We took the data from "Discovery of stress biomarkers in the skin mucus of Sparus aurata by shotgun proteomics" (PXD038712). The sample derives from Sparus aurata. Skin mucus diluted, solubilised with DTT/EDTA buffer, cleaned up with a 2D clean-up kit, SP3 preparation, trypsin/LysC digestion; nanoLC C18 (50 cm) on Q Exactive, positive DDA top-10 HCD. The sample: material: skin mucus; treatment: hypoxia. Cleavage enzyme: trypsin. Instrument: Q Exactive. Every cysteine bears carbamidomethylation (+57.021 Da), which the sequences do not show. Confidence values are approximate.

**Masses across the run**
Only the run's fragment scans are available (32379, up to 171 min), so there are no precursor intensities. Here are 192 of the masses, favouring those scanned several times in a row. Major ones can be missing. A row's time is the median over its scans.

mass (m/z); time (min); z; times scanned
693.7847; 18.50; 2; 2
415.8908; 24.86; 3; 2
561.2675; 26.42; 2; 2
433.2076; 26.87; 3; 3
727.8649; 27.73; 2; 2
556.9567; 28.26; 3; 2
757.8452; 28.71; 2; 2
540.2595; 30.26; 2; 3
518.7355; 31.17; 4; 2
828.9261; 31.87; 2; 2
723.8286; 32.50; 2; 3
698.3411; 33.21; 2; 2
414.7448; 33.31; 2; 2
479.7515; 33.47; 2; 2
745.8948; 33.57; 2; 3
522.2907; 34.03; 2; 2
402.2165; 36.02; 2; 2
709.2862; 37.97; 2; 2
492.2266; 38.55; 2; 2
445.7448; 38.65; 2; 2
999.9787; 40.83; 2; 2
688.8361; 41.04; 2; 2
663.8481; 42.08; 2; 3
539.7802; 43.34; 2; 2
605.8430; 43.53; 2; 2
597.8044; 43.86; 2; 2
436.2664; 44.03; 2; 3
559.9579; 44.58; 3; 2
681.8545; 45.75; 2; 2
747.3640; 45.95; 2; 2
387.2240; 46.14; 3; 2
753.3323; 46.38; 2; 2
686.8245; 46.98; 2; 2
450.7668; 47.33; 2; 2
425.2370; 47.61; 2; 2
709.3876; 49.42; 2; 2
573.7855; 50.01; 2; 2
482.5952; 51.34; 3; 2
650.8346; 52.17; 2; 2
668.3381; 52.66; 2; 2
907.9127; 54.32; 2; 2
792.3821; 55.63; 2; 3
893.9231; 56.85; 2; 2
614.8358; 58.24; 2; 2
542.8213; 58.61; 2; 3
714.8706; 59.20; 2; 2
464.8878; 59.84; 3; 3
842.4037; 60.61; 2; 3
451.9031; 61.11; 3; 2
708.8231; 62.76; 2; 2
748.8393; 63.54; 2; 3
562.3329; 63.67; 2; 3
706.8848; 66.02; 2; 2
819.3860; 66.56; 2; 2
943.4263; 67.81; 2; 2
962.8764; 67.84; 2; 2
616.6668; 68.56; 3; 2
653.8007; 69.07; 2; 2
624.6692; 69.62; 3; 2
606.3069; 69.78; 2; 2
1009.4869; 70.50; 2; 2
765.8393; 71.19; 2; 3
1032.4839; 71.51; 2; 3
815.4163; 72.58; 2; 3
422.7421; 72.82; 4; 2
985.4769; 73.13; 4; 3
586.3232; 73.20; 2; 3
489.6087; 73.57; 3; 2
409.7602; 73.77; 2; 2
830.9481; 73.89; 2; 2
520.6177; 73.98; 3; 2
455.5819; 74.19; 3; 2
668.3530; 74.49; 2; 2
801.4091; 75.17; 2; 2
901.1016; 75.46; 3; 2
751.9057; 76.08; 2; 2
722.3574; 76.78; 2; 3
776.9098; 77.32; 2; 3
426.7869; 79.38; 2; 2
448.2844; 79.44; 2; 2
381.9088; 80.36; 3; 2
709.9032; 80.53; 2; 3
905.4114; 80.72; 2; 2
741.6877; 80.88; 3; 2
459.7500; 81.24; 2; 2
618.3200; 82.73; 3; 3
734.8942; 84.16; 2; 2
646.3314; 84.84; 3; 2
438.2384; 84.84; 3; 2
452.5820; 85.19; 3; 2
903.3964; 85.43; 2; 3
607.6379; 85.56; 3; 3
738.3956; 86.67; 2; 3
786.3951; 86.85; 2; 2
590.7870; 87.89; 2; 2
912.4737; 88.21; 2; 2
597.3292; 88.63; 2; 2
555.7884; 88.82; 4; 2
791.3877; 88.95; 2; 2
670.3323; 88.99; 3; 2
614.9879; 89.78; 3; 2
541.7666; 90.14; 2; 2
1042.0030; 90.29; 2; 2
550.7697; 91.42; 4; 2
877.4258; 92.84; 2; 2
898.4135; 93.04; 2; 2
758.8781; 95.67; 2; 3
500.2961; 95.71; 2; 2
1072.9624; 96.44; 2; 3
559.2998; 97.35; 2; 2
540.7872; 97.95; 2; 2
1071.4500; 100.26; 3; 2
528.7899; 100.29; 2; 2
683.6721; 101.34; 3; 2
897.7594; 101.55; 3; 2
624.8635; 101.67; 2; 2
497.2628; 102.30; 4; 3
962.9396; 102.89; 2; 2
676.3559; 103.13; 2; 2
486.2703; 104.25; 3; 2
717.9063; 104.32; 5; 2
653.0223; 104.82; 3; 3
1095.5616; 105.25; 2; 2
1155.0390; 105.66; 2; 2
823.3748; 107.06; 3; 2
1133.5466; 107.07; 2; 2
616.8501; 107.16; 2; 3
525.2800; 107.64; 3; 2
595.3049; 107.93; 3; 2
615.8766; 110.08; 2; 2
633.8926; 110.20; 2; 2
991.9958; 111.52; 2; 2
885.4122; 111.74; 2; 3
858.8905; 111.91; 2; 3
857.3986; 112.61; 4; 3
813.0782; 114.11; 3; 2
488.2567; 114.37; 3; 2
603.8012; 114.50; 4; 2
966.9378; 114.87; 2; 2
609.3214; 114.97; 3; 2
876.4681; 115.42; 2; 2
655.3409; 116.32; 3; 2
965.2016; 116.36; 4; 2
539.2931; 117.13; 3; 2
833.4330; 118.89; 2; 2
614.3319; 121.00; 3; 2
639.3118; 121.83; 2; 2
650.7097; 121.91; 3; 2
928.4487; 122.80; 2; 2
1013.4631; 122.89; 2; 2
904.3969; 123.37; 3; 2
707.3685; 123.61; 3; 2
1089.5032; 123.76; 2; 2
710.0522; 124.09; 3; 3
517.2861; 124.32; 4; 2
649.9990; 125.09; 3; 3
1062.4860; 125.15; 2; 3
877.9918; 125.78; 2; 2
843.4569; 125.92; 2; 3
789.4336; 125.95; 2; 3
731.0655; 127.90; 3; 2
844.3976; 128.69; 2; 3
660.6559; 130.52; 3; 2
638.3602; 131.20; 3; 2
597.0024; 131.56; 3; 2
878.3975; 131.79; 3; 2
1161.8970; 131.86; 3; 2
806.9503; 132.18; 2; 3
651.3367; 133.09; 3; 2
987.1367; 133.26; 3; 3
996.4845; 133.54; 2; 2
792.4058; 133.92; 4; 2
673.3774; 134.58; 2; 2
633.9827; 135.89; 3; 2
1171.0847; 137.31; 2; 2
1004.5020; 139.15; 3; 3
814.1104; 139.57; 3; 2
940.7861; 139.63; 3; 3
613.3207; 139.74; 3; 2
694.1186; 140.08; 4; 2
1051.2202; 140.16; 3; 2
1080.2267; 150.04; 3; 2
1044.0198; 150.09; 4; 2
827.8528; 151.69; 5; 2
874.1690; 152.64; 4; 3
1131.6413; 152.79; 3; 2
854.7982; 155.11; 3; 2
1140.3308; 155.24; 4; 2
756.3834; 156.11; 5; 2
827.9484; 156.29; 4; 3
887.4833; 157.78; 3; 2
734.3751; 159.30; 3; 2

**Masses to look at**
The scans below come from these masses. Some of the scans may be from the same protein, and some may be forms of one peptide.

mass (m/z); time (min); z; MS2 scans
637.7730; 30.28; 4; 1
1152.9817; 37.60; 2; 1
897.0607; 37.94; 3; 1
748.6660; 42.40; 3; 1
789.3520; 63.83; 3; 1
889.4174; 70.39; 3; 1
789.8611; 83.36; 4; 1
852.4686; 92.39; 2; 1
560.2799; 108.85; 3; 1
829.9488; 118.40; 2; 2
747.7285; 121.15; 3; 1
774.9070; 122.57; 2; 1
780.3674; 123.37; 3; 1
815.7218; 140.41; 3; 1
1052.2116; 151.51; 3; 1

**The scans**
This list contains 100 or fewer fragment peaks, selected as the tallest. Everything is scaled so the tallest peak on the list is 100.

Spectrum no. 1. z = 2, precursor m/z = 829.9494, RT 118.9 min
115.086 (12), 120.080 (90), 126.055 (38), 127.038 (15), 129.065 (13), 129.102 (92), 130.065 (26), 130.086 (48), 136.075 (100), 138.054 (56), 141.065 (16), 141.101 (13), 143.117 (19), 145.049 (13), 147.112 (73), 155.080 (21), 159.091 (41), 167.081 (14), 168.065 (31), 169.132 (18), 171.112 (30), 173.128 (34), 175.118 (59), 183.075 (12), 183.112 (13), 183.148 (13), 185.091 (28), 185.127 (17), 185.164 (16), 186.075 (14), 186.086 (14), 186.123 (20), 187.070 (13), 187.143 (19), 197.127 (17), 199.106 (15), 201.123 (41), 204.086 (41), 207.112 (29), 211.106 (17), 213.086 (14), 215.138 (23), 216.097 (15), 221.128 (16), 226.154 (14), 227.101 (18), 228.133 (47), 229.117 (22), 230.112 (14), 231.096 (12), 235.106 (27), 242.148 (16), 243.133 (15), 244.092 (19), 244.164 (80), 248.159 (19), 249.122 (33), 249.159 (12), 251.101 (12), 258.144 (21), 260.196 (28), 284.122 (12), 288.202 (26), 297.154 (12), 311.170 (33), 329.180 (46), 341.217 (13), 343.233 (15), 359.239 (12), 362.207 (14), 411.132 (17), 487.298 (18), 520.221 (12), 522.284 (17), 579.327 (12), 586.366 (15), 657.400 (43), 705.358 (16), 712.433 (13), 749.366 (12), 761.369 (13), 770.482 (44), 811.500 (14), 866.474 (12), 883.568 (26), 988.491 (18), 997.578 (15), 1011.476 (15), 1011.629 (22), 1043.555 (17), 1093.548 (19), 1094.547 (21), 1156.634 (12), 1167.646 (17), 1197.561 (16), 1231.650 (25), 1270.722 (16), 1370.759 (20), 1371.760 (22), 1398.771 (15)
Assignments: 129.10 = y1-H2O; 130.09 = y1-NH3; 147.11 = y1; 159.09 = imm W; 211.11 = b2-NH3; 226.15 = y2-H2O; 228.13 = b2; 244.16 = y2; 311.17 = b3-H2O; 329.18 = b3; 343.23 = y3; 712.43 = y6; 811.50 = y7; 997.58 = y8; 1167.65 = y10-CH4SO; 1231.65 = y10
Candidates, best first:
1. LNTVSM[Oxidation]WVQLQVPK, 99%
Source protein: Proteasome activator complex subunit 1 (PSME1, A0A671VJZ2)

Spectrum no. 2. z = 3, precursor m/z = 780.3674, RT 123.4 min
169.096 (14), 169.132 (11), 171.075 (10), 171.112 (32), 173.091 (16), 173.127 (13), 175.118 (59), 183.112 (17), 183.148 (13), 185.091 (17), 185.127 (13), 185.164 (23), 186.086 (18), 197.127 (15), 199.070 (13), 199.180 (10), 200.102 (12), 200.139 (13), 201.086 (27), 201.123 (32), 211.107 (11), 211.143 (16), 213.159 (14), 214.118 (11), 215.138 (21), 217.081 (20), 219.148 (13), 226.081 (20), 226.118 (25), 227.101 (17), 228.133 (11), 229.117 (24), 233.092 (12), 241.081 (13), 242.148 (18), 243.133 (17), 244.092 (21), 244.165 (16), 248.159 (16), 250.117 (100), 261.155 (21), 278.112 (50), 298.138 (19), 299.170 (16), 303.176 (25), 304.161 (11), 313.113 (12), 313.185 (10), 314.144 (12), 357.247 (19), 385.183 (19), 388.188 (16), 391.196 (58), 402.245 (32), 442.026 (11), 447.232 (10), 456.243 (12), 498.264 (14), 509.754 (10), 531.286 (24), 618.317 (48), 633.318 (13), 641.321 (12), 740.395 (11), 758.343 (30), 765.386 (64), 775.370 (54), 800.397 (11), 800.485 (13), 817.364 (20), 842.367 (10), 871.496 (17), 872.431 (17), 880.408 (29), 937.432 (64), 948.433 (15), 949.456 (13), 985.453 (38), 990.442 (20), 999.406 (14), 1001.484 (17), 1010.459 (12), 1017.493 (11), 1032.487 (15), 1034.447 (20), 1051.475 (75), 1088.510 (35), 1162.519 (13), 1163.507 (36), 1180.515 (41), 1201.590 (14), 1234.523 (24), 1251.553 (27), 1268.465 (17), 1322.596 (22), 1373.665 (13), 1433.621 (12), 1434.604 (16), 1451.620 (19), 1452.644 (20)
Assignments: 173.09 = internal-EA-CO; 175.12 = y1; 185.13 = internal-IA; 199.07 = internal-SE-H2O; 200.10 = internal-AQ; 200.14 = internal-VQ-CO; 201.09 = internal-EA; 201.12 = internal-EV-CO; 211.11 = internal-EV-H2O; 215.14 = internal-IE-CO; 217.08 = internal-SE; 226.08 = internal-EN-H2O; 228.13 = internal-VQ; 229.12 = internal-EV; 243.13 = internal-IE; 244.09 = internal-EN; 250.12 = a2; 278.11 = b2; 299.17 = internal-NAI; 303.18 = y2; 313.19 = internal-IAQ; 385.18 = internal-AQNA; 391.20 = b3; 402.25 = y3; 531.29 = y4; 618.32 = y5; 758.34 = b7-NH3; 765.39 = y6; 775.37 = b7; 880.41 = y7; 937.43 = y8; 1017.49 = b9; 1034.45 = y9-NH3; 1051.48 = y9; 1180.52 = y10; 1234.52 = y11-NH3; 1251.55 = y11; 1322.60 = y12; 1433.62 = y13-H2O; 1434.60 = y13-NH3
Candidates, best first:
1. NYIAQNAIEAAENGDFSEVQR, 99%
Source protein: Selenoprotein O (SELENOO, A0A671THU5)
Looks chimeric with: GQQDLVVNNPLSQDEGSLWNK, charge 3, m/z 781.05; its peaks: 186.09 = b2; 261.16 = y2; 314.14 = b3; 447.23 = y3; 641.32 = b6; 740.40 = b7; 948.43 = y8; 1373.67 = y12

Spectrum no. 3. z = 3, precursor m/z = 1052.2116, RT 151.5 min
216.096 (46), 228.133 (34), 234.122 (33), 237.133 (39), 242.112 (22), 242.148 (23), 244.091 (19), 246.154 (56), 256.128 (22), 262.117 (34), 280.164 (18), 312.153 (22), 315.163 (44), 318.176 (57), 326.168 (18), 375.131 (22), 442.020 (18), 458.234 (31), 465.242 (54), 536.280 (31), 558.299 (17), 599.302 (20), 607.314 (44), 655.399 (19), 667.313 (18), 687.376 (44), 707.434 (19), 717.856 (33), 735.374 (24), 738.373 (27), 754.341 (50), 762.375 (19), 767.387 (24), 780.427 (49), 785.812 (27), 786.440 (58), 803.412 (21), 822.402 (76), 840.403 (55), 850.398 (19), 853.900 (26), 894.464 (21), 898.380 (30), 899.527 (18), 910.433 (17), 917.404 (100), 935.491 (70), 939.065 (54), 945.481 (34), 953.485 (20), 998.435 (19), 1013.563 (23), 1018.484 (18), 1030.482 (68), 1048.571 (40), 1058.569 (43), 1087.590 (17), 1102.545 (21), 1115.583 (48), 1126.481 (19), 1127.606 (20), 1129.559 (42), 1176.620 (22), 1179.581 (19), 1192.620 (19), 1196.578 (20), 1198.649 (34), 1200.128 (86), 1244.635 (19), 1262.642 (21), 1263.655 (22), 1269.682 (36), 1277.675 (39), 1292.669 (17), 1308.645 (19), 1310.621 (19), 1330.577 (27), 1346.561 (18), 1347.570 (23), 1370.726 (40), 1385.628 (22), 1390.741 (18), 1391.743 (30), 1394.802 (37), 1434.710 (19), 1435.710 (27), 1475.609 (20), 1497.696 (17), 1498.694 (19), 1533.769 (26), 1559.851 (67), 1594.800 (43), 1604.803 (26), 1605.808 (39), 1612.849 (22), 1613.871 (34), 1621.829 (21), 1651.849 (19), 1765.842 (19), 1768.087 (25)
Assignments: 237.13 = b2; 242.15 = internal-LAG; 262.12 = internal-GFG; 318.18 = y3; 465.24 = y4; 536.28 = y5; 558.30 = b12²⁺; 607.31 = y6; 687.38 = y13-NH3²⁺; 717.86 = b15²⁺; 735.37 = y7; 767.39 = b16²⁺; 822.40 = y8; 935.49 = y9; 945.48 = b10; 1048.57 = y10; 1058.57 = b11; 1087.59 = a12; 1115.58 = b12; 1176.62 = y11; 1244.64 = b13-H2O; 1262.64 = b13; 1263.66 = b13 M+1; 1277.68 = y12; 1310.62 = y26-NH3²⁺; 1390.74 = y13; 1391.74 = y13 M+1; 1434.71 = b15; 1435.71 = b15 M+1; 1533.77 = b16; 1604.80 = b17; 1605.81 = b17 M+1; 1621.83 = y15
Candidates, best first:
1. VHPLAGQGANLGFGDVACLTQLLSQAAFNGK, 99%
Source protein: Ubiquinone biosynthesis monooxygenase COQ6, mitochondrial (COQ6, A0A671UFV2)

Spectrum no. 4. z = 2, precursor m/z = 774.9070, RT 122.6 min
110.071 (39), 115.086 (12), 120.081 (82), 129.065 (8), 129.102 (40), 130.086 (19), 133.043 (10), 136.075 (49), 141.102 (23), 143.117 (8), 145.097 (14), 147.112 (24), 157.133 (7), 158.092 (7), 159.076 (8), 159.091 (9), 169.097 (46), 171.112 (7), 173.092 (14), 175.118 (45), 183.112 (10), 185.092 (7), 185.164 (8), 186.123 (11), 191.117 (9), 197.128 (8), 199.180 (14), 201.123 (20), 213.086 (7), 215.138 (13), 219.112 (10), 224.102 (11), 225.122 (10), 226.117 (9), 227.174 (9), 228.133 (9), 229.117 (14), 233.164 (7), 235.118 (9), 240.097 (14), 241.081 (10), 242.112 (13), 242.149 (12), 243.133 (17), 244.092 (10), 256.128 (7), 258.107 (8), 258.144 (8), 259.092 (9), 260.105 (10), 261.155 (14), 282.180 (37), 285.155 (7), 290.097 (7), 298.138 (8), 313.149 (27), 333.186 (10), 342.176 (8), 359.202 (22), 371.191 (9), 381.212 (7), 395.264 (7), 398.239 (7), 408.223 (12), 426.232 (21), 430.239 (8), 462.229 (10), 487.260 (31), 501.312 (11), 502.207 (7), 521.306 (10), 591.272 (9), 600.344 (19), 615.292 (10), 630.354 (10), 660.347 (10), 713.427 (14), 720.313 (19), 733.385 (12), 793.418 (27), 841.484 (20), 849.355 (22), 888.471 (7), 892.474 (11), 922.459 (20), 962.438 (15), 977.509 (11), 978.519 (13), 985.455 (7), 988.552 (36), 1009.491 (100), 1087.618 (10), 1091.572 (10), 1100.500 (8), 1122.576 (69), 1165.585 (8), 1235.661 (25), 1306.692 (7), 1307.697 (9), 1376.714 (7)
Assignments: 120.08 = imm F; 145.10 = a2; 158.09 = y1-NH3; 173.09 = b2; 175.12 = y1; 226.12 = internal-GAP; 242.11 = b3-H2O; 242.15 = internal-LGA; 256.13 = internal-APS; 290.10 = internal-SSD; 342.18 = y3-NH3; 359.20 = y3; 430.24 = y4; 487.26 = y5; 600.34 = y6; 713.43 = y7; 841.48 = y8; 988.55 = y9; 1087.62 = y10; 1376.71 = y13
Candidates, best first:
1. TASSDVFQLLGAPSR, 99%
Source protein: Uncharacterized LOC115592155 (LOC115592155, A0A671VDG3)
Looks chimeric with: GSPALLSEYENVLR, charge 2, m/z 774.41; its peaks: 313.15 = b4; 426.23 = b5; 501.31 = y4; 630.35 = y5; 793.42 = y6; 922.46 = y7; 1009.49 = y8; 1122.58 = y9; 1235.66 = y10; 1306.69 = y11

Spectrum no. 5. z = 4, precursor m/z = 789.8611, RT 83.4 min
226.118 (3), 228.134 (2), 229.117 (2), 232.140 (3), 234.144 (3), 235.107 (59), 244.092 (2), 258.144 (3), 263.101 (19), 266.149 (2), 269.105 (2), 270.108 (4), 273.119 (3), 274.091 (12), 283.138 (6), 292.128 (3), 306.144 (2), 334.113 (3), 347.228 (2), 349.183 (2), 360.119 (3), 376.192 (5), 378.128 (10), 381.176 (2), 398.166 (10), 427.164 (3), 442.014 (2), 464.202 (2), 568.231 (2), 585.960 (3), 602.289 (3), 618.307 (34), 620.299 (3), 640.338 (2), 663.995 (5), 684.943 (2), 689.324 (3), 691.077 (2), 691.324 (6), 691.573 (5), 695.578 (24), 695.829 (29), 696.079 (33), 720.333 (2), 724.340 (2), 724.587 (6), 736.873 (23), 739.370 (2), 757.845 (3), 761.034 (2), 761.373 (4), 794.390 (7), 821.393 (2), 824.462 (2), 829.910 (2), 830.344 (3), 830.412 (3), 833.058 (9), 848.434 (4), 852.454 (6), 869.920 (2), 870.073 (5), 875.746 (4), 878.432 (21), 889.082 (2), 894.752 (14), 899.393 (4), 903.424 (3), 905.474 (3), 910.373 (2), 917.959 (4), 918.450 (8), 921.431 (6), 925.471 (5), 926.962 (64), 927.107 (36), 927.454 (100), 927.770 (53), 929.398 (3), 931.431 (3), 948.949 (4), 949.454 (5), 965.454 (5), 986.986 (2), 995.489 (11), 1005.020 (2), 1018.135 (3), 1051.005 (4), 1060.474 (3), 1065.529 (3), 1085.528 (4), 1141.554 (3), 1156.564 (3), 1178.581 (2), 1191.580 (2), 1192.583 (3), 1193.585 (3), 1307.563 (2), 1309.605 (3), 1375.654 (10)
Assignments: 235.11 = a2; 244.09 = internal-QD; 258.14 = internal-GSL; 263.10 = b2; 266.15 = internal-PPA; 270.11 = internal-DPG; 283.14 = internal-PGQ; 292.13 = internal-YQ; 360.12 = b3-H2O; 376.19 = y3; 378.13 = b3; 381.18 = internal-PPAD; 398.17 = internal-DPGQ; 585.96 = y17³⁺; 602.29 = y5; 618.31 = y18³⁺; 664.00 = y19³⁺; 689.32 = y6; 695.58 = y26⁴⁺; 695.83 = y26⁴⁺ M+1; 696.08 = y26⁴⁺ M+2; 724.34 = y27⁴⁺; 724.59 = y27⁴⁺ M+1; 736.87 = y14²⁺; 761.03 = y21³⁺; 761.37 = y21³⁺ M+1; 794.39 = y15²⁺; 821.39 = y16-NH3²⁺; 829.91 = y16²⁺; 830.41 = y16²⁺ M+1; 833.06 = y23³⁺; 869.92 = y17-NH3²⁺; 875.75 = y24³⁺; 878.43 = y17²⁺; 894.75 = y25³⁺; 903.42 = y8; 917.96 = y18-H2O²⁺; 918.45 = y18-NH3²⁺; 926.96 = y18²⁺; 927.11 = y26³⁺; 965.45 = y27³⁺; 986.99 = y19-NH3²⁺; 995.49 = y19²⁺; 1051.01 = y20-NH3²⁺; 1141.55 = y10-NH3; 1191.58 = y22²⁺
Candidates, best first:
1. DFDPGQDTYQHPPADGGSLRVDVSPESNR, 99%
Source protein: Aconitate hydratase, mitochondrial (ACO2, A0A671U1I2)

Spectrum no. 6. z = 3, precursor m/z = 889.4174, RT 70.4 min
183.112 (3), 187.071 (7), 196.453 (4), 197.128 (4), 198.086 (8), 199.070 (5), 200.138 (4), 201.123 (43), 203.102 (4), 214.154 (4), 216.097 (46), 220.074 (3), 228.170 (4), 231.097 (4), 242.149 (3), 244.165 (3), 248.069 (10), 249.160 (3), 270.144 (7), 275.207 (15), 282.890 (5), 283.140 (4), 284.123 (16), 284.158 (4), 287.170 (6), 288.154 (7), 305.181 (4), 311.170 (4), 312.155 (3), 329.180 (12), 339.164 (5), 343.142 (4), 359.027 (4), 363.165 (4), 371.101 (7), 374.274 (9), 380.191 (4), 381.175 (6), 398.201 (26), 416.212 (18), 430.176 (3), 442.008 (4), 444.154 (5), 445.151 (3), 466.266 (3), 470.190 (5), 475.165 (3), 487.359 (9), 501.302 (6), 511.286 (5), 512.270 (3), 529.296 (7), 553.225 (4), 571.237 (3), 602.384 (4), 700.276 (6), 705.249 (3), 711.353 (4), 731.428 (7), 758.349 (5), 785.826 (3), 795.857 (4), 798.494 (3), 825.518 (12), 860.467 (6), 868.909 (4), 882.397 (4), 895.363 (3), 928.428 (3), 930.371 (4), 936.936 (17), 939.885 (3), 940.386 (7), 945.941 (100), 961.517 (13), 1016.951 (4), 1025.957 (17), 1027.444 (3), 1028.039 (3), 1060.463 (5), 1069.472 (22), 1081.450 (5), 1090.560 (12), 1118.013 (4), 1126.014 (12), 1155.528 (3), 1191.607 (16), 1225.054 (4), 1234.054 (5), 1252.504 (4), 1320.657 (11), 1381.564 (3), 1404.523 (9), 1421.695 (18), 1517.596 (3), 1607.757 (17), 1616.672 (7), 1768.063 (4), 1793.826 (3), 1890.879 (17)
Assignments: 183.11 = b2-H2O; 187.07 = internal-GE; 198.09 = internal-SQ-H2O; 201.12 = b2; 203.10 = internal-ET-CO; 214.15 = internal-QI-CO; 216.10 = internal-SQ; 220.07 = internal-SC-CO; 228.17 = internal-VK; 231.10 = internal-ET; 242.15 = internal-QI; 248.07 = internal-SC; 270.14 = b3-H2O; 275.21 = y2; 284.12 = internal-PGE; 288.15 = b3; 311.17 = internal-LSQ-H2O; 329.18 = internal-LSQ; 374.27 = y3; 398.20 = b4-H2O; 416.21 = b4; 444.15 = internal-CPGE; 470.19 = internal-PGEGE; 475.17 = internal-TEED; 487.36 = y4; 501.30 = a5; 511.29 = b5-H2O; 512.27 = b5-NH3; 529.30 = b5; 571.24 = internal-PGEGET; 602.38 = y5; 711.35 = y12²⁺; 731.43 = y6; 758.35 = b7-H2O; 860.47 = y7; 868.91 = y15²⁺; 936.94 = y17-H2O²⁺; 945.94 = y17²⁺; 961.52 = y8; 1016.95 = y18-H2O²⁺; 1025.96 = y18²⁺; 1060.46 = y19-H2O²⁺; 1069.47 = y19²⁺; 1090.56 = y9; 1126.01 = y20²⁺; 1191.61 = y10; 1225.05 = y22-NH3²⁺; 1320.66 = y11; 1421.70 = y12; 1607.76 = y14; 1793.83 = y16; 1890.88 = y17
Candidates, best first:
1. SLSQISCPGEGETETETEEDIVKK, 99%
Source protein: Selenoprotein O (SELENOO, A0A671THU5)

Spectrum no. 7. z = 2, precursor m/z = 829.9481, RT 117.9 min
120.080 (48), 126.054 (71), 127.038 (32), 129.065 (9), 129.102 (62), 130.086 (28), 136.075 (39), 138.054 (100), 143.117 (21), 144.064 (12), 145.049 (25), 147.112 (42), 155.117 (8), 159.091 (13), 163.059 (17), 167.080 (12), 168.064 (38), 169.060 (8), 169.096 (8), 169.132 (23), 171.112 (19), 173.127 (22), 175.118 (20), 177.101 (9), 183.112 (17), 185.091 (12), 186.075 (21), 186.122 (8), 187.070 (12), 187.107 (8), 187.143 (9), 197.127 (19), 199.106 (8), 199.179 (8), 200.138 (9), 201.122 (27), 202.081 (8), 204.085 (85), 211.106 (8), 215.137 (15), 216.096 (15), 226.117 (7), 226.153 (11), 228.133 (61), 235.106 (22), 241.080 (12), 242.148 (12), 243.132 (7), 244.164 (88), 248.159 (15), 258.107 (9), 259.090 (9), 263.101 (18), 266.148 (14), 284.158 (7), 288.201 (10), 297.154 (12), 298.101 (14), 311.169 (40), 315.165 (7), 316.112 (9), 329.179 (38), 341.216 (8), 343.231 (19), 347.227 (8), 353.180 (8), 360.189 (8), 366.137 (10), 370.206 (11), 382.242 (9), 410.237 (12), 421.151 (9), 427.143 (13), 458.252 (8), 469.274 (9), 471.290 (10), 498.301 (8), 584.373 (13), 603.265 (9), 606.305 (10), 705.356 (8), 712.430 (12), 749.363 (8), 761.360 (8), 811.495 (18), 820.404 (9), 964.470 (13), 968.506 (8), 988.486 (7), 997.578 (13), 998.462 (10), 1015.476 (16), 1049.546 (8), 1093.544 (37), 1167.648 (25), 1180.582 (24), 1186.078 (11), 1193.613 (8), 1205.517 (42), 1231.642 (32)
Same precursor as scan 1. Recurring here: scan 1's b3, y1, y2, y3, y6, y7, y8 and y10.
Assignments: 129.10 = y1-H2O; 130.09 = y1-NH3; 147.11 = y1; 159.09 = imm W; 200.14 = a2; 211.11 = b2-NH3; 226.15 = y2-H2O; 228.13 = b2; 244.16 = y2; 297.15 = internal-NTV-H2O; 311.17 = b3-H2O; 315.17 = internal-NTV; 329.18 = b3; 341.22 = internal-VQL; 343.23 = y3; 370.21 = internal-QLQ; 410.24 = b4-H2O; 421.15 = internal-SM[Oxidation]W; 469.27 = internal-VQLQ; 471.29 = y4; 584.37 = y5; 712.43 = y6; 811.50 = y7; 997.58 = y8; 1167.65 = y10-CH4SO; 1231.64 = y10
Candidates, best first:
1. LNTVSM[Oxidation]WVQLQVPK, 99%
Source protein: Proteasome activator complex subunit 1 (PSME1, A0A671VJZ2)

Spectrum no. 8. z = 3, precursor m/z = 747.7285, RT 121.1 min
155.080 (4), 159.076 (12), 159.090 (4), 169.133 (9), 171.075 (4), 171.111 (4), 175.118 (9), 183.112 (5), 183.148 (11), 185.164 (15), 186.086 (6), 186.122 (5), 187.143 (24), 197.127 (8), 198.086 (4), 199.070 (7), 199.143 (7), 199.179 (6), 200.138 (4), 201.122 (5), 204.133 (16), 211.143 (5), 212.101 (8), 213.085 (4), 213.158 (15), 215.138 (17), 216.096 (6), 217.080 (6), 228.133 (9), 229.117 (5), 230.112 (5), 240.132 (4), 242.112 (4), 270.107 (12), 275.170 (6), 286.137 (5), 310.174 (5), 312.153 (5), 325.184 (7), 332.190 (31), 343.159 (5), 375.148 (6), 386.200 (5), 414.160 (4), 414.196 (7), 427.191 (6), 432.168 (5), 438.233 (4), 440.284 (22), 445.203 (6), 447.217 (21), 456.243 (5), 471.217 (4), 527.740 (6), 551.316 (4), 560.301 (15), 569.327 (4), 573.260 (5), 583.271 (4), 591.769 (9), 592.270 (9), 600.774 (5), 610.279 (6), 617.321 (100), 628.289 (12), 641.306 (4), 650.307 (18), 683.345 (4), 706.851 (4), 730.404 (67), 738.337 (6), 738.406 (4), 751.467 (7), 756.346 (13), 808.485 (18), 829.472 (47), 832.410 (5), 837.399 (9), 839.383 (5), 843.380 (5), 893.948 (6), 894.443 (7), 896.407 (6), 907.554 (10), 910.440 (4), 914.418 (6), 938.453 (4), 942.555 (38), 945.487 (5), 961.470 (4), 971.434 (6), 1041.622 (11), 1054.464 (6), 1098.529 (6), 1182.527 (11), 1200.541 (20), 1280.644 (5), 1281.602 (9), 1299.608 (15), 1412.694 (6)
Assignments: 155.08 = internal-GP; 159.08 = b2; 169.13 = internal-PV-CO; 171.11 = internal-LG; 185.16 = internal-VL-CO; 186.09 = internal-GAG; 186.12 = y2-H2O; 197.13 = internal-PV; 198.09 = internal-QS-H2O; 199.07 = internal-SE-H2O; 200.14 = internal-VQ-CO; 201.12 = internal-LD-CO; 204.13 = y2; 212.10 = internal-TQ-H2O; 213.16 = internal-VL; 216.10 = internal-QS; 217.08 = internal-SE; 228.13 = internal-VQ; 229.12 = internal-LD; 230.11 = internal-TQ; 242.11 = internal-SGP; 270.11 = b3-H2O; 275.17 = y3; 286.14 = internal-GLD; 325.18 = internal-PVQ; 332.19 = y4; 343.16 = internal-GLDG; 375.15 = b4; 386.20 = internal-VQSA; 414.16 = b5-H2O; 432.17 = b5; 440.28 = internal-QVLV; 447.22 = y5; 560.30 = y6; 610.28 = b7-H2O; 617.32 = y7; 628.29 = b7; 730.40 = y8; 738.34 = b8-H2O; 756.35 = b8; 829.47 = y9; 843.38 = b9; 896.41 = b10-H2O; 914.42 = b10; 942.56 = y10; 971.43 = b11; 1041.62 = y11; 1054.46 = b12-H2O; 1182.53 = b13-H2O; 1200.54 = b13; 1281.60 = b14-H2O; 1299.61 = b14; 1412.69 = b15
Candidates, best first:
1. ASESGPVQSAGTQVLVLGLDGAGK, 99%
Source protein: ADP-ribosylation factor-like 9 (arl9, A0A671UW07)

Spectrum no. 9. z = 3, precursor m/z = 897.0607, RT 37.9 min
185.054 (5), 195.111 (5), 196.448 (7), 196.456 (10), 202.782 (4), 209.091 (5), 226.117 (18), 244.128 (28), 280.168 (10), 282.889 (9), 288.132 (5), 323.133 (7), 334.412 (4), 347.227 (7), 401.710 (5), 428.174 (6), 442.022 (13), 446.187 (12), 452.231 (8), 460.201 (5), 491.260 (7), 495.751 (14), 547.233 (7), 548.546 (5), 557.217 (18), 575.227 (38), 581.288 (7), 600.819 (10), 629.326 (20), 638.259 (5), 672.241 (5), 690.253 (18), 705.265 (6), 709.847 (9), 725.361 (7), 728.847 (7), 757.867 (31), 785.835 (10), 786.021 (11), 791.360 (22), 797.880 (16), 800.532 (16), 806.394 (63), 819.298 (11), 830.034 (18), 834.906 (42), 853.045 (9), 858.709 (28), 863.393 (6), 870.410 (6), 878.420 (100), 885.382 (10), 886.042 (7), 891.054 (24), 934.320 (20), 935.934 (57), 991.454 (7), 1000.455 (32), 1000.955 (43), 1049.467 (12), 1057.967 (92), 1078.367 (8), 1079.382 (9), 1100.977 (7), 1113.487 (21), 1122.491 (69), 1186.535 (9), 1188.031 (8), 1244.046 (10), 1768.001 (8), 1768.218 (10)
Assignments: 185.05 = b2-H2O; 195.11 = internal-PP; 244.13 = internal-DK; 280.17 = y4²⁺; 401.71 = y6²⁺; 428.17 = b4-H2O; 446.19 = b4; 452.23 = y7²⁺; 460.20 = internal-SDKE; 495.75 = y8²⁺; 547.23 = a5; 557.22 = b5-H2O; 575.23 = b5; 600.82 = y10²⁺; 629.33 = y11²⁺; 672.24 = b6-H2O; 690.25 = b6; 757.87 = y13²⁺; 791.36 = y21³⁺; 797.88 = y14-NH3²⁺; 806.39 = y14²⁺; 819.30 = b7; 834.91 = y15²⁺; 858.71 = y23³⁺; 878.42 = y16²⁺; 891.05 = precursor-H2O³⁺; 934.32 = b8; 935.93 = y17²⁺; 991.45 = y18-H2O²⁺; 1000.46 = y18²⁺; 1000.96 = y18²⁺ M+1; 1057.97 = y19²⁺; 1078.37 = b10; 1113.49 = y20-H2O²⁺; 1122.49 = y20²⁺; 1186.54 = y21²⁺; 1244.05 = y22²⁺
Candidates, best first:
1. DSDKEDEDSGPPCGPISTNERVER, 99%
Source protein: Proteasome activator complex subunit 1 (PSME1, A0A671VJZ2)

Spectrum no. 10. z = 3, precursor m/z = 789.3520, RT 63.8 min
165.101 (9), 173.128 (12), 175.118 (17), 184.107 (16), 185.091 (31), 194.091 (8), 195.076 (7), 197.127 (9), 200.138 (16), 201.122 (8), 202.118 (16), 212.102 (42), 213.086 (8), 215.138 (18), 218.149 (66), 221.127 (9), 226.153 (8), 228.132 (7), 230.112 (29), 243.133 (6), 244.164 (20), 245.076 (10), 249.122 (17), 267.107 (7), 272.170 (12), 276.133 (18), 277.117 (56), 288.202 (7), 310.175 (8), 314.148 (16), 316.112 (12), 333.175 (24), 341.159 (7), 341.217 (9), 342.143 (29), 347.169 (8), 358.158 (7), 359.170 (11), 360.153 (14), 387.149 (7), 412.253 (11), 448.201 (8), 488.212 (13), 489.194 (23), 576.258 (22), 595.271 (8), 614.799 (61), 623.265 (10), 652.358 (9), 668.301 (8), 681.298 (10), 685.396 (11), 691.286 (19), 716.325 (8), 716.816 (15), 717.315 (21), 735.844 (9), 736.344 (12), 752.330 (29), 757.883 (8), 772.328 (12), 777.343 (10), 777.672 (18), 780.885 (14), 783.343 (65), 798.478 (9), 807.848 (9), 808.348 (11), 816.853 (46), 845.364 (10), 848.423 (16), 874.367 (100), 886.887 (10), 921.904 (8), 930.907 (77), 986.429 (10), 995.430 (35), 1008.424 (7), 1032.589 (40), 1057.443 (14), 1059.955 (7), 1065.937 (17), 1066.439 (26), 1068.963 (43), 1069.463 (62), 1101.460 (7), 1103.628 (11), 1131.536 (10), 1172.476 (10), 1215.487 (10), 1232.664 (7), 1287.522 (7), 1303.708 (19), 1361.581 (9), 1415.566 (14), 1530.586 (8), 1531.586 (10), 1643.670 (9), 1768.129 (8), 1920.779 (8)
Assignments: 200.14 = y2-H2O; 201.12 = y2-NH3; 202.12 = a2; 212.10 = b2-H2O; 213.09 = b2-NH3; 215.14 = internal-EL-CO; 218.15 = y2; 221.13 = internal-TF-CO; 230.11 = b2; 243.13 = internal-EL; 245.08 = internal-DE; 249.12 = internal-TF; 277.12 = internal-FE; 316.11 = internal-DEA; 333.18 = y3; 358.16 = internal-ELD; 359.17 = b3-H2O; 360.15 = b3-NH3; 387.15 = internal-DEAA; 448.20 = y4; 488.21 = b4-H2O; 489.19 = b4-NH3; 576.26 = y5; 681.30 = y12²⁺; 691.29 = y6; 716.33 = b6-H2O; 716.82 = y13²⁺; 717.32 = y13²⁺ M+1; 752.33 = y14²⁺; 783.34 = precursor-H2O³⁺; 807.85 = y15-H2O²⁺; 808.35 = y15-NH3²⁺; 816.85 = y15²⁺; 845.36 = b7-H2O; 874.37 = y16²⁺; 886.89 = b16-H2O²⁺; 921.90 = y17-H2O²⁺; 930.91 = y17²⁺; 986.43 = y18-H2O²⁺; 995.43 = y18²⁺; 1008.42 = b18-H2O²⁺; 1059.96 = y19-H2O²⁺; 1065.94 = b19-H2O²⁺; 1066.44 = b19-NH3²⁺; 1068.96 = y19²⁺; 1069.46 = y19²⁺ M+1; 1101.46 = b20-H2O²⁺; 1361.58 = y12
Candidates, best first:
1. QTFELDEAAAAERQDDQDDAK, 99%
Source protein: Dedicator of cytokinesis 6 (DOCK6, A0A671V0T5)

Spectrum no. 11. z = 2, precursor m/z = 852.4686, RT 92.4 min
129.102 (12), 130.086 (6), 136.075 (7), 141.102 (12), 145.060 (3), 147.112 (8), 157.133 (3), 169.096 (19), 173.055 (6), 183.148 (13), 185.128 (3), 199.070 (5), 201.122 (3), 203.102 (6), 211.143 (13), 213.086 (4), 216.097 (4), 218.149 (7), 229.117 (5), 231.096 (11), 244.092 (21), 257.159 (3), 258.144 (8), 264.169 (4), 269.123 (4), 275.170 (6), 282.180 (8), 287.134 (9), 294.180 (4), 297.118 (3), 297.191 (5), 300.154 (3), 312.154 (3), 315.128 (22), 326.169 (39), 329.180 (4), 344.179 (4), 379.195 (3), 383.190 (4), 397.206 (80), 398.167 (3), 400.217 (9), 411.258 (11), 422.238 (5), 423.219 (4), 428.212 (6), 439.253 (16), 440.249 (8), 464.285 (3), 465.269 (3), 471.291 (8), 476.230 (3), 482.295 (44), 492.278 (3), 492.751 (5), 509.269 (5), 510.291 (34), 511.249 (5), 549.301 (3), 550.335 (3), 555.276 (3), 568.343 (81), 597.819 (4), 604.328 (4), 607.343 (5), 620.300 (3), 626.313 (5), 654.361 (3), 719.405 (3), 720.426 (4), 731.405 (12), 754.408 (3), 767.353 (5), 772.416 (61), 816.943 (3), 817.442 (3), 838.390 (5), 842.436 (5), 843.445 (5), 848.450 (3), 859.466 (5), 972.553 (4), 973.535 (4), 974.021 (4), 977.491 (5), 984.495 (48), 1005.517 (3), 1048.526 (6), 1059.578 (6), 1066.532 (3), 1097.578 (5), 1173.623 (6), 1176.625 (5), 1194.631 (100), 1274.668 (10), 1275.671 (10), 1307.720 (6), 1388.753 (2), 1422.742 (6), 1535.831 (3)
Assignments: 129.10 = y1-H2O; 130.09 = y1-NH3; 141.10 = a2; 147.11 = y1; 169.10 = b2; 183.15 = internal-PL-CO; 201.12 = y2-NH3; 211.14 = internal-PL; 213.09 = internal-PD; 218.15 = y2; 229.12 = internal-LD; 258.14 = internal-KE; 264.17 = b3-H2O; 282.18 = b3; 297.19 = internal-PAK; 326.17 = internal-PLD; 329.18 = y3-H2O; 379.20 = b4-H2O; 397.21 = b4; 423.22 = internal-PIPD; 439.25 = internal-PLDI; 476.23 = y4; 482.30 = a5; 492.28 = b5-H2O; 492.75 = y9²⁺; 509.27 = internal-PDPAK; 510.29 = b5; 555.28 = internal-PAKEE; 597.82 = y11²⁺; 604.33 = y5; 607.34 = b6; 626.31 = internal-PAKEEA; 654.36 = y12²⁺; 720.43 = b7; 754.41 = y7-H2O; 772.42 = y7; 816.94 = y15²⁺; 817.44 = y15²⁺ M+1; 984.50 = y9; 1097.58 = y10; 1176.63 = y11-H2O; 1194.63 = y11; 1307.72 = y12; 1422.74 = y13; 1535.83 = y14
Candidates, best first:
1. APLDIPIPDPAKEEAK, 99%
Source protein: Proteasome activator complex subunit 1 (PSME1, A0A671VJZ2)

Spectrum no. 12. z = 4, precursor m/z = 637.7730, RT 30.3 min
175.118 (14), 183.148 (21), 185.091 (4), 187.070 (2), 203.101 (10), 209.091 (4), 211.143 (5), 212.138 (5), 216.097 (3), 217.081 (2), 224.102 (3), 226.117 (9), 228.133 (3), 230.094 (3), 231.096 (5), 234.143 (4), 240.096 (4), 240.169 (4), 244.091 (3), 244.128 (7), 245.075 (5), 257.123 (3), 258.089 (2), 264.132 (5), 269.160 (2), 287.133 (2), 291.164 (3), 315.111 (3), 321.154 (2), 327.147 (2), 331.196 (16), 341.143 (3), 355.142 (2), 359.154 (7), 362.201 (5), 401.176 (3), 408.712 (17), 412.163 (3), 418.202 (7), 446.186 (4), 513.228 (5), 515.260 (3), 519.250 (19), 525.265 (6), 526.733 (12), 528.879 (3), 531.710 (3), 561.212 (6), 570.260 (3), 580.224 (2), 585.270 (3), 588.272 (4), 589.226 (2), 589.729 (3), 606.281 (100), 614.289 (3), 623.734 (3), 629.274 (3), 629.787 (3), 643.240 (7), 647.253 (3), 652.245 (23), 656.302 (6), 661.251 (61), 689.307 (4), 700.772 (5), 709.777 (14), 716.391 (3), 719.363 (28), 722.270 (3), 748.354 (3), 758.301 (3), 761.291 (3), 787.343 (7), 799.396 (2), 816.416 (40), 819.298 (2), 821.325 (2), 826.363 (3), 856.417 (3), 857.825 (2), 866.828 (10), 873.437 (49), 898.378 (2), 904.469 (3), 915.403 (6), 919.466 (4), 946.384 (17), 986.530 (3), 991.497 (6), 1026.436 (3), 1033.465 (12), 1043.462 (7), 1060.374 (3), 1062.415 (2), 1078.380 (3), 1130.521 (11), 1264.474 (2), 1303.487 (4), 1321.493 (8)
Assignments: 175.12 = y1; 183.15 = internal-PI-CO; 211.14 = internal-PI; 216.10 = internal-TN; 217.08 = internal-ED-CO; 226.12 = b2-H2O; 230.09 = internal-PC-CO; 244.09 = internal-NE; 244.13 = b2; 245.08 = internal-ED; 258.09 = internal-PC; 287.13 = y2-NH3; 315.11 = internal-PCG; 341.14 = b3-H2O; 355.14 = internal-PPC; 359.15 = b3; 401.18 = y3-NH3; 408.71 = y7²⁺; 412.16 = internal-GPPC; 418.20 = y3; 446.19 = b4; 519.25 = y4; 531.71 = b9²⁺; 561.21 = b5; 580.22 = b10-H2O²⁺; 588.27 = y5-H2O; 589.23 = b10²⁺; 589.73 = b10²⁺ M+1; 606.28 = y5; 614.29 = y11²⁺; 623.73 = b11-H2O²⁺; 652.25 = b12-H2O²⁺; 661.25 = b12²⁺; 689.31 = b6; 700.77 = b13-H2O²⁺; 709.78 = b13²⁺; 719.36 = y6; 758.30 = b14²⁺; 799.40 = y7-NH3; 816.42 = y7; 856.42 = y8-NH3; 857.83 = b16-H2O²⁺; 866.83 = b16²⁺; 873.44 = y8; 1033.47 = y9; 1062.42 = b9; 1130.52 = y10; 1264.47 = b11; 1303.49 = b12-H2O; 1321.49 = b12
Candidates, best first:
1. DKDSDKEDEDSGPPCGPISTNER, 99%
Source protein: Proteasome activator complex subunit 1 (PSME1, A0A671VJZ2)
Looks chimeric with: TEQQMMYAGSK, charge 2, m/z 637.28; its peaks: 231.10 = b2; 234.14 = y2; 291.16 = y3; 362.20 = y4; 525.27 = y5; 656.30 = y6; 787.34 = y7; 915.40 = y8; 1043.46 = y9

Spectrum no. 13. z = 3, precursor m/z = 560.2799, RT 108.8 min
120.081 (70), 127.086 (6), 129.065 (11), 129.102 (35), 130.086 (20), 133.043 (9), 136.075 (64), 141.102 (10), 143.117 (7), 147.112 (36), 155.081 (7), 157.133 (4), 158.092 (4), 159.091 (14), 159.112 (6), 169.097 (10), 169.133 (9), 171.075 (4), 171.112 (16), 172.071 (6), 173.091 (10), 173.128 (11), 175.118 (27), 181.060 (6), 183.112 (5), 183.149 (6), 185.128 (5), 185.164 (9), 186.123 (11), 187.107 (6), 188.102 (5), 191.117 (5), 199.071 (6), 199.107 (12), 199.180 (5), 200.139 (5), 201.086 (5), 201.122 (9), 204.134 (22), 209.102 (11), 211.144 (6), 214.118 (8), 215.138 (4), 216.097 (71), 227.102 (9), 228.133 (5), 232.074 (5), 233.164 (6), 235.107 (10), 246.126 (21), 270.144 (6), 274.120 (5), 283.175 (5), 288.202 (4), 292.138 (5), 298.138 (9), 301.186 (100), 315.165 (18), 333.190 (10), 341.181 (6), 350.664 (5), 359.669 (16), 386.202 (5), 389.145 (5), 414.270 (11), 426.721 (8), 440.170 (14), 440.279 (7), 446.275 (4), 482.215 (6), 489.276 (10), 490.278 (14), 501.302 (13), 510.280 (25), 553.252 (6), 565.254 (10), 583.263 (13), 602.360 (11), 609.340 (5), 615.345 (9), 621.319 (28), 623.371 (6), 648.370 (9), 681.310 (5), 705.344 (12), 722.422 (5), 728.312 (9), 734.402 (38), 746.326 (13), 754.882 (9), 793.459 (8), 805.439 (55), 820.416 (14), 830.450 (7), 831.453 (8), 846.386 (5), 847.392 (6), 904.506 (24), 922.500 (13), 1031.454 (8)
Assignments: 120.08 = imm F; 129.10 = y1-H2O; 130.09 = y1-NH3; 133.04 = a1; 136.08 = imm Y; 147.11 = y1; 186.12 = y2-H2O; 187.11 = y2-NH3; 204.13 = y2; 246.13 = a2; 274.12 = b2; 283.18 = y3-H2O; 292.14 = b5²⁺; 301.19 = y3; 414.27 = y4; 482.22 = b4; 501.30 = y5; 565.25 = b5-H2O; 583.26 = b5; 648.37 = y6; 728.31 = b6-H2O; 746.33 = b6; 820.42 = y8; 1031.45 = b9
Candidates, best first:
1. CLAHTYLGDFSLPGK, 99%
Source protein: deoxyhypusine synthase (DHPS, A0A671WRM8)

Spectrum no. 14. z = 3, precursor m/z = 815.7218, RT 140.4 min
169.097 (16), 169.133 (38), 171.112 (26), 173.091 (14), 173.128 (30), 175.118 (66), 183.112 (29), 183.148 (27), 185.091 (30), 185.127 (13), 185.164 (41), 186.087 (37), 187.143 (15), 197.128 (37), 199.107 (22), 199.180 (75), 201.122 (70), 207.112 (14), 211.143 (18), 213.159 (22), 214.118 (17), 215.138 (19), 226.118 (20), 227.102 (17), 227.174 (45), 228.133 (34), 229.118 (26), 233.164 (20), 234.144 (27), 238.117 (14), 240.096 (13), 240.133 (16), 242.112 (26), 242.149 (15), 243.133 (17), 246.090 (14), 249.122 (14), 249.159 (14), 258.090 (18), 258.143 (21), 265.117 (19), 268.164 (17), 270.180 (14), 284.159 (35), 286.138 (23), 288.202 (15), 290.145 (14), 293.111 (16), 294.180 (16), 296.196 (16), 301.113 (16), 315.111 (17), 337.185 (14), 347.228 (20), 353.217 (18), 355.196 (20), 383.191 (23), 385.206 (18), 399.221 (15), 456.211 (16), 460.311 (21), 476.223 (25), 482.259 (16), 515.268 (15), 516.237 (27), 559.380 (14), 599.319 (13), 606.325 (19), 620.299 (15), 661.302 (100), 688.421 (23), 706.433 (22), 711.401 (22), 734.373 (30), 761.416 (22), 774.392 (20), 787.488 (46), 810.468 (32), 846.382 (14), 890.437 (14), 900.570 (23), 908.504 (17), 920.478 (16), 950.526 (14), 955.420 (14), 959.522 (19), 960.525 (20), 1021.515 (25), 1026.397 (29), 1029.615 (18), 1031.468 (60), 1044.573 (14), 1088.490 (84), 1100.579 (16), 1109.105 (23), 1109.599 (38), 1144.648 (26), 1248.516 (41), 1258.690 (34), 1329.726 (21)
Assignments: 175.12 = y1; 199.18 = a2; 214.12 = internal-VGG; 227.17 = b2; 286.14 = internal-LGD; 290.15 = y2; 315.11 = internal-CGP; 385.21 = internal-LGDV; 399.22 = b4; 476.22 = y3; 516.24 = y8²⁺; 661.30 = y5; 711.40 = b8; 774.39 = y6; 810.47 = b9; 1031.47 = y8; 1088.49 = y9; 1248.52 = y10
Candidates, best first:
1. ILGDVGGVVMANACGPCIGQWDR, 99%
Source protein: Aconitate hydratase, mitochondrial (ACO2, A0A671U1I2)

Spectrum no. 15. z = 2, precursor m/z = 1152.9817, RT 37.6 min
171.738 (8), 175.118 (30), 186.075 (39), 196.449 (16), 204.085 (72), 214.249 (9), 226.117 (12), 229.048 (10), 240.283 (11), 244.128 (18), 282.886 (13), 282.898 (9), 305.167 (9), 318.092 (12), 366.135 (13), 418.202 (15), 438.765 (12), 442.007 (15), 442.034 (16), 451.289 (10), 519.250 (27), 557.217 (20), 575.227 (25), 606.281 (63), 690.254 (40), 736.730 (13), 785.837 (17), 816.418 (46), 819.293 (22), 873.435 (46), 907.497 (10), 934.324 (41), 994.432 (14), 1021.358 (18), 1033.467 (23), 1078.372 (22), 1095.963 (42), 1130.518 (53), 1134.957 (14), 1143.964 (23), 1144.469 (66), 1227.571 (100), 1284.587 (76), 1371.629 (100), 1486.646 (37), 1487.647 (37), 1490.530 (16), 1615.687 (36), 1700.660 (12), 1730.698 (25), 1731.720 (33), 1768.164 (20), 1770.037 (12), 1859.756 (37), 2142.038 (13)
Against scan 12, this peptide measures about 243.11 Da lighter. The peaks in common include scan 12's y1, y3, y4, y5, y7, y8, y9 and y10. Shifted by that mass: that scan's b5 to 318.09 (b3 here), b9 to 819.29 (b7 here), b11 to 1021.36 (b9 here), b12 to 1078.37 (b10 here).
Assignments: 175.12 = y1; 244.13 = internal-DK; 318.09 = b3; 418.20 = y3; 519.25 = y4; 557.22 = b5-H2O; 575.23 = b5; 606.28 = y5; 690.25 = b6; 816.42 = y7; 819.29 = b7; 873.44 = y8; 934.32 = b8; 994.43 = y18²⁺; 1021.36 = b9; 1033.47 = y9; 1078.37 = b10; 1130.52 = y10; 1143.96 = precursor-H2O²⁺; 1144.47 = precursor-NH3²⁺; 1227.57 = y11; 1284.59 = y12; 1371.63 = y13; 1486.65 = y14; 1487.65 = y14 M+1; 1615.69 = y15; 1730.70 = y16; 1859.76 = y17
Candidates, best first:
1. DSDKEDEDSGPPCGPISTNER, 99%
Source protein: Proteasome activator complex subunit 1 (PSME1, A0A671VJZ2)

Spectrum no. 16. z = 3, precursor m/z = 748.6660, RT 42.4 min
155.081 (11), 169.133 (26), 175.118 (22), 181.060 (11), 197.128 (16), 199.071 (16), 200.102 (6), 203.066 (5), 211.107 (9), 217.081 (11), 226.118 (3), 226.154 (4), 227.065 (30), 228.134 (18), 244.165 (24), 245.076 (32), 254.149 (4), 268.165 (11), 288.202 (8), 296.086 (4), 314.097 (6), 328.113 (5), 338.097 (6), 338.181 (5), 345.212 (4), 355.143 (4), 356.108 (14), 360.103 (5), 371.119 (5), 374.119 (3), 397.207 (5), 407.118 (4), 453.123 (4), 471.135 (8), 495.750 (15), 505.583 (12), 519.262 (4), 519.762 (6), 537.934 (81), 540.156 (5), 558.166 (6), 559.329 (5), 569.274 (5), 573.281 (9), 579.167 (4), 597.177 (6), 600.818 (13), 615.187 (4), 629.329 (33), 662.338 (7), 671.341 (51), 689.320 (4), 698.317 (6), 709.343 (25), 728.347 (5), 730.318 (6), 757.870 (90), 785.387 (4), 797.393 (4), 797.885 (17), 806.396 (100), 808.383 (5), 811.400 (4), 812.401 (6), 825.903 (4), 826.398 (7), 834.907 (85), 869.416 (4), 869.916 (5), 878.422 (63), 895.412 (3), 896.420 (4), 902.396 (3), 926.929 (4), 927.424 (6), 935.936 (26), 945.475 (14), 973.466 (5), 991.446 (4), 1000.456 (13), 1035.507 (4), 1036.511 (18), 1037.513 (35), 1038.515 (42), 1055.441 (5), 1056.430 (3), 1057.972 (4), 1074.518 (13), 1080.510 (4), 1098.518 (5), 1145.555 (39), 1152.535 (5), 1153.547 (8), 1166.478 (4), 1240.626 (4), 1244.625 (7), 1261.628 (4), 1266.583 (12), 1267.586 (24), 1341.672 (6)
Relative to scan 9, this peptide measures about 445.18 Da lighter. Shared peaks include that scan's y11²⁺, y13²⁺, y14²⁺, y15²⁺, y16²⁺, y17²⁺, y18²⁺ and y19²⁺. Moved by the same mass: scan 9's b6 to 245.08 (b2 here), b7 to 374.12 (b3 here).
Assignments: 155.08 = internal-GP; 175.12 = y1; 203.07 = internal-DS; 217.08 = a2; 227.07 = b2-H2O; 245.08 = b2; 268.17 = internal-GPI; 355.14 = internal-PPC; 356.11 = b3-H2O; 360.10 = internal-DED; 374.12 = b3; 471.14 = b4-H2O; 495.75 = y8²⁺; 558.17 = b5-H2O; 559.33 = y4; 600.82 = y10²⁺; 615.19 = b6-H2O; 629.33 = y11²⁺; 671.34 = y5-NH3; 709.34 = y12²⁺; 757.87 = y13²⁺; 785.39 = y6-NH3; 797.39 = y14-H2O²⁺; 797.89 = y14-NH3²⁺; 806.40 = y14²⁺; 825.90 = y15-H2O²⁺; 826.40 = y15-NH3²⁺; 834.91 = y15²⁺; 869.42 = y16-H2O²⁺; 869.92 = y16-NH3²⁺; 878.42 = y16²⁺; 926.93 = y17-H2O²⁺; 927.42 = y17-NH3²⁺; 935.94 = y17²⁺; 973.47 = y8-NH3; 991.45 = y18-H2O²⁺; 1000.46 = y18²⁺; 1057.97 = y19²⁺; 1240.63 = y11-NH3
Candidates, best first:
1. EDEDSGPPCGPISTNERVER, 99%
Source protein: Proteasome activator complex subunit 1 (PSME1, A0A671VJZ2)

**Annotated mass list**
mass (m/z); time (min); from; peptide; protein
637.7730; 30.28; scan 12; DKDSDKEDEDSGPPCGPISTNER; PSME1
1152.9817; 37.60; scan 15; DSDKEDEDSGPPCGPISTNER; PSME1
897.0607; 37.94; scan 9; DSDKEDEDSGPPCGPISTNERVER; PSME1
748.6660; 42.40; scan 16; EDEDSGPPCGPISTNERVER; PSME1
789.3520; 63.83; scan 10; QTFELDEAAAAERQDDQDDAK; DOCK6
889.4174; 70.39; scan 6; SLSQISCPGEGETETETEEDIVKK; SELENOO
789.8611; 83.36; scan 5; DFDPGQDTYQHPPADGGSLRVDVSPESNR; ACO2
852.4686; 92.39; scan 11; APLDIPIPDPAKEEAK; PSME1
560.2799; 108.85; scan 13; CLAHTYLGDFSLPGK; DHPS
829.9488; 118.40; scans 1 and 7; LNTVSM[Oxidation]WVQLQVPK; PSME1
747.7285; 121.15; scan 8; ASESGPVQSAGTQVLVLGLDGAGK; arl9
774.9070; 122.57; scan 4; TASSDVFQLLGAPSR; Uncharacterized LOC115592155 (A0A671VDG3)
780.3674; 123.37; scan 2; NYIAQNAIEAAENGDFSEVQR; SELENOO
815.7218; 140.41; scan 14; ILGDVGGVVMANACGPCIGQWDR; ACO2
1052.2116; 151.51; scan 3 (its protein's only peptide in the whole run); VHPLAGQGANLGFGDVACLTQLLSQAAFNGK; COQ6 (rests on one peptide)

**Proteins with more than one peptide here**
- Scans 1, 7, 9, 11, 12, 15 and 16: 6 peptides of Proteasome activator complex subunit 1 (PSME1, A0A671VJZ2). These scans cover residues 58-73, 88-113 and 129-142 of its 250 residues.
- Scans 2 and 6: 2 peptides of Selenoprotein O (SELENOO, A0A671THU5). These scans cover residues 458-481 and 604-624 of its 691 residues.
- Scans 5 and 14: 2 peptides of Aconitate hydratase, mitochondrial (ACO2, A0A671U1I2). These scans cover residues 437-459 and 538-566 of its 782 residues.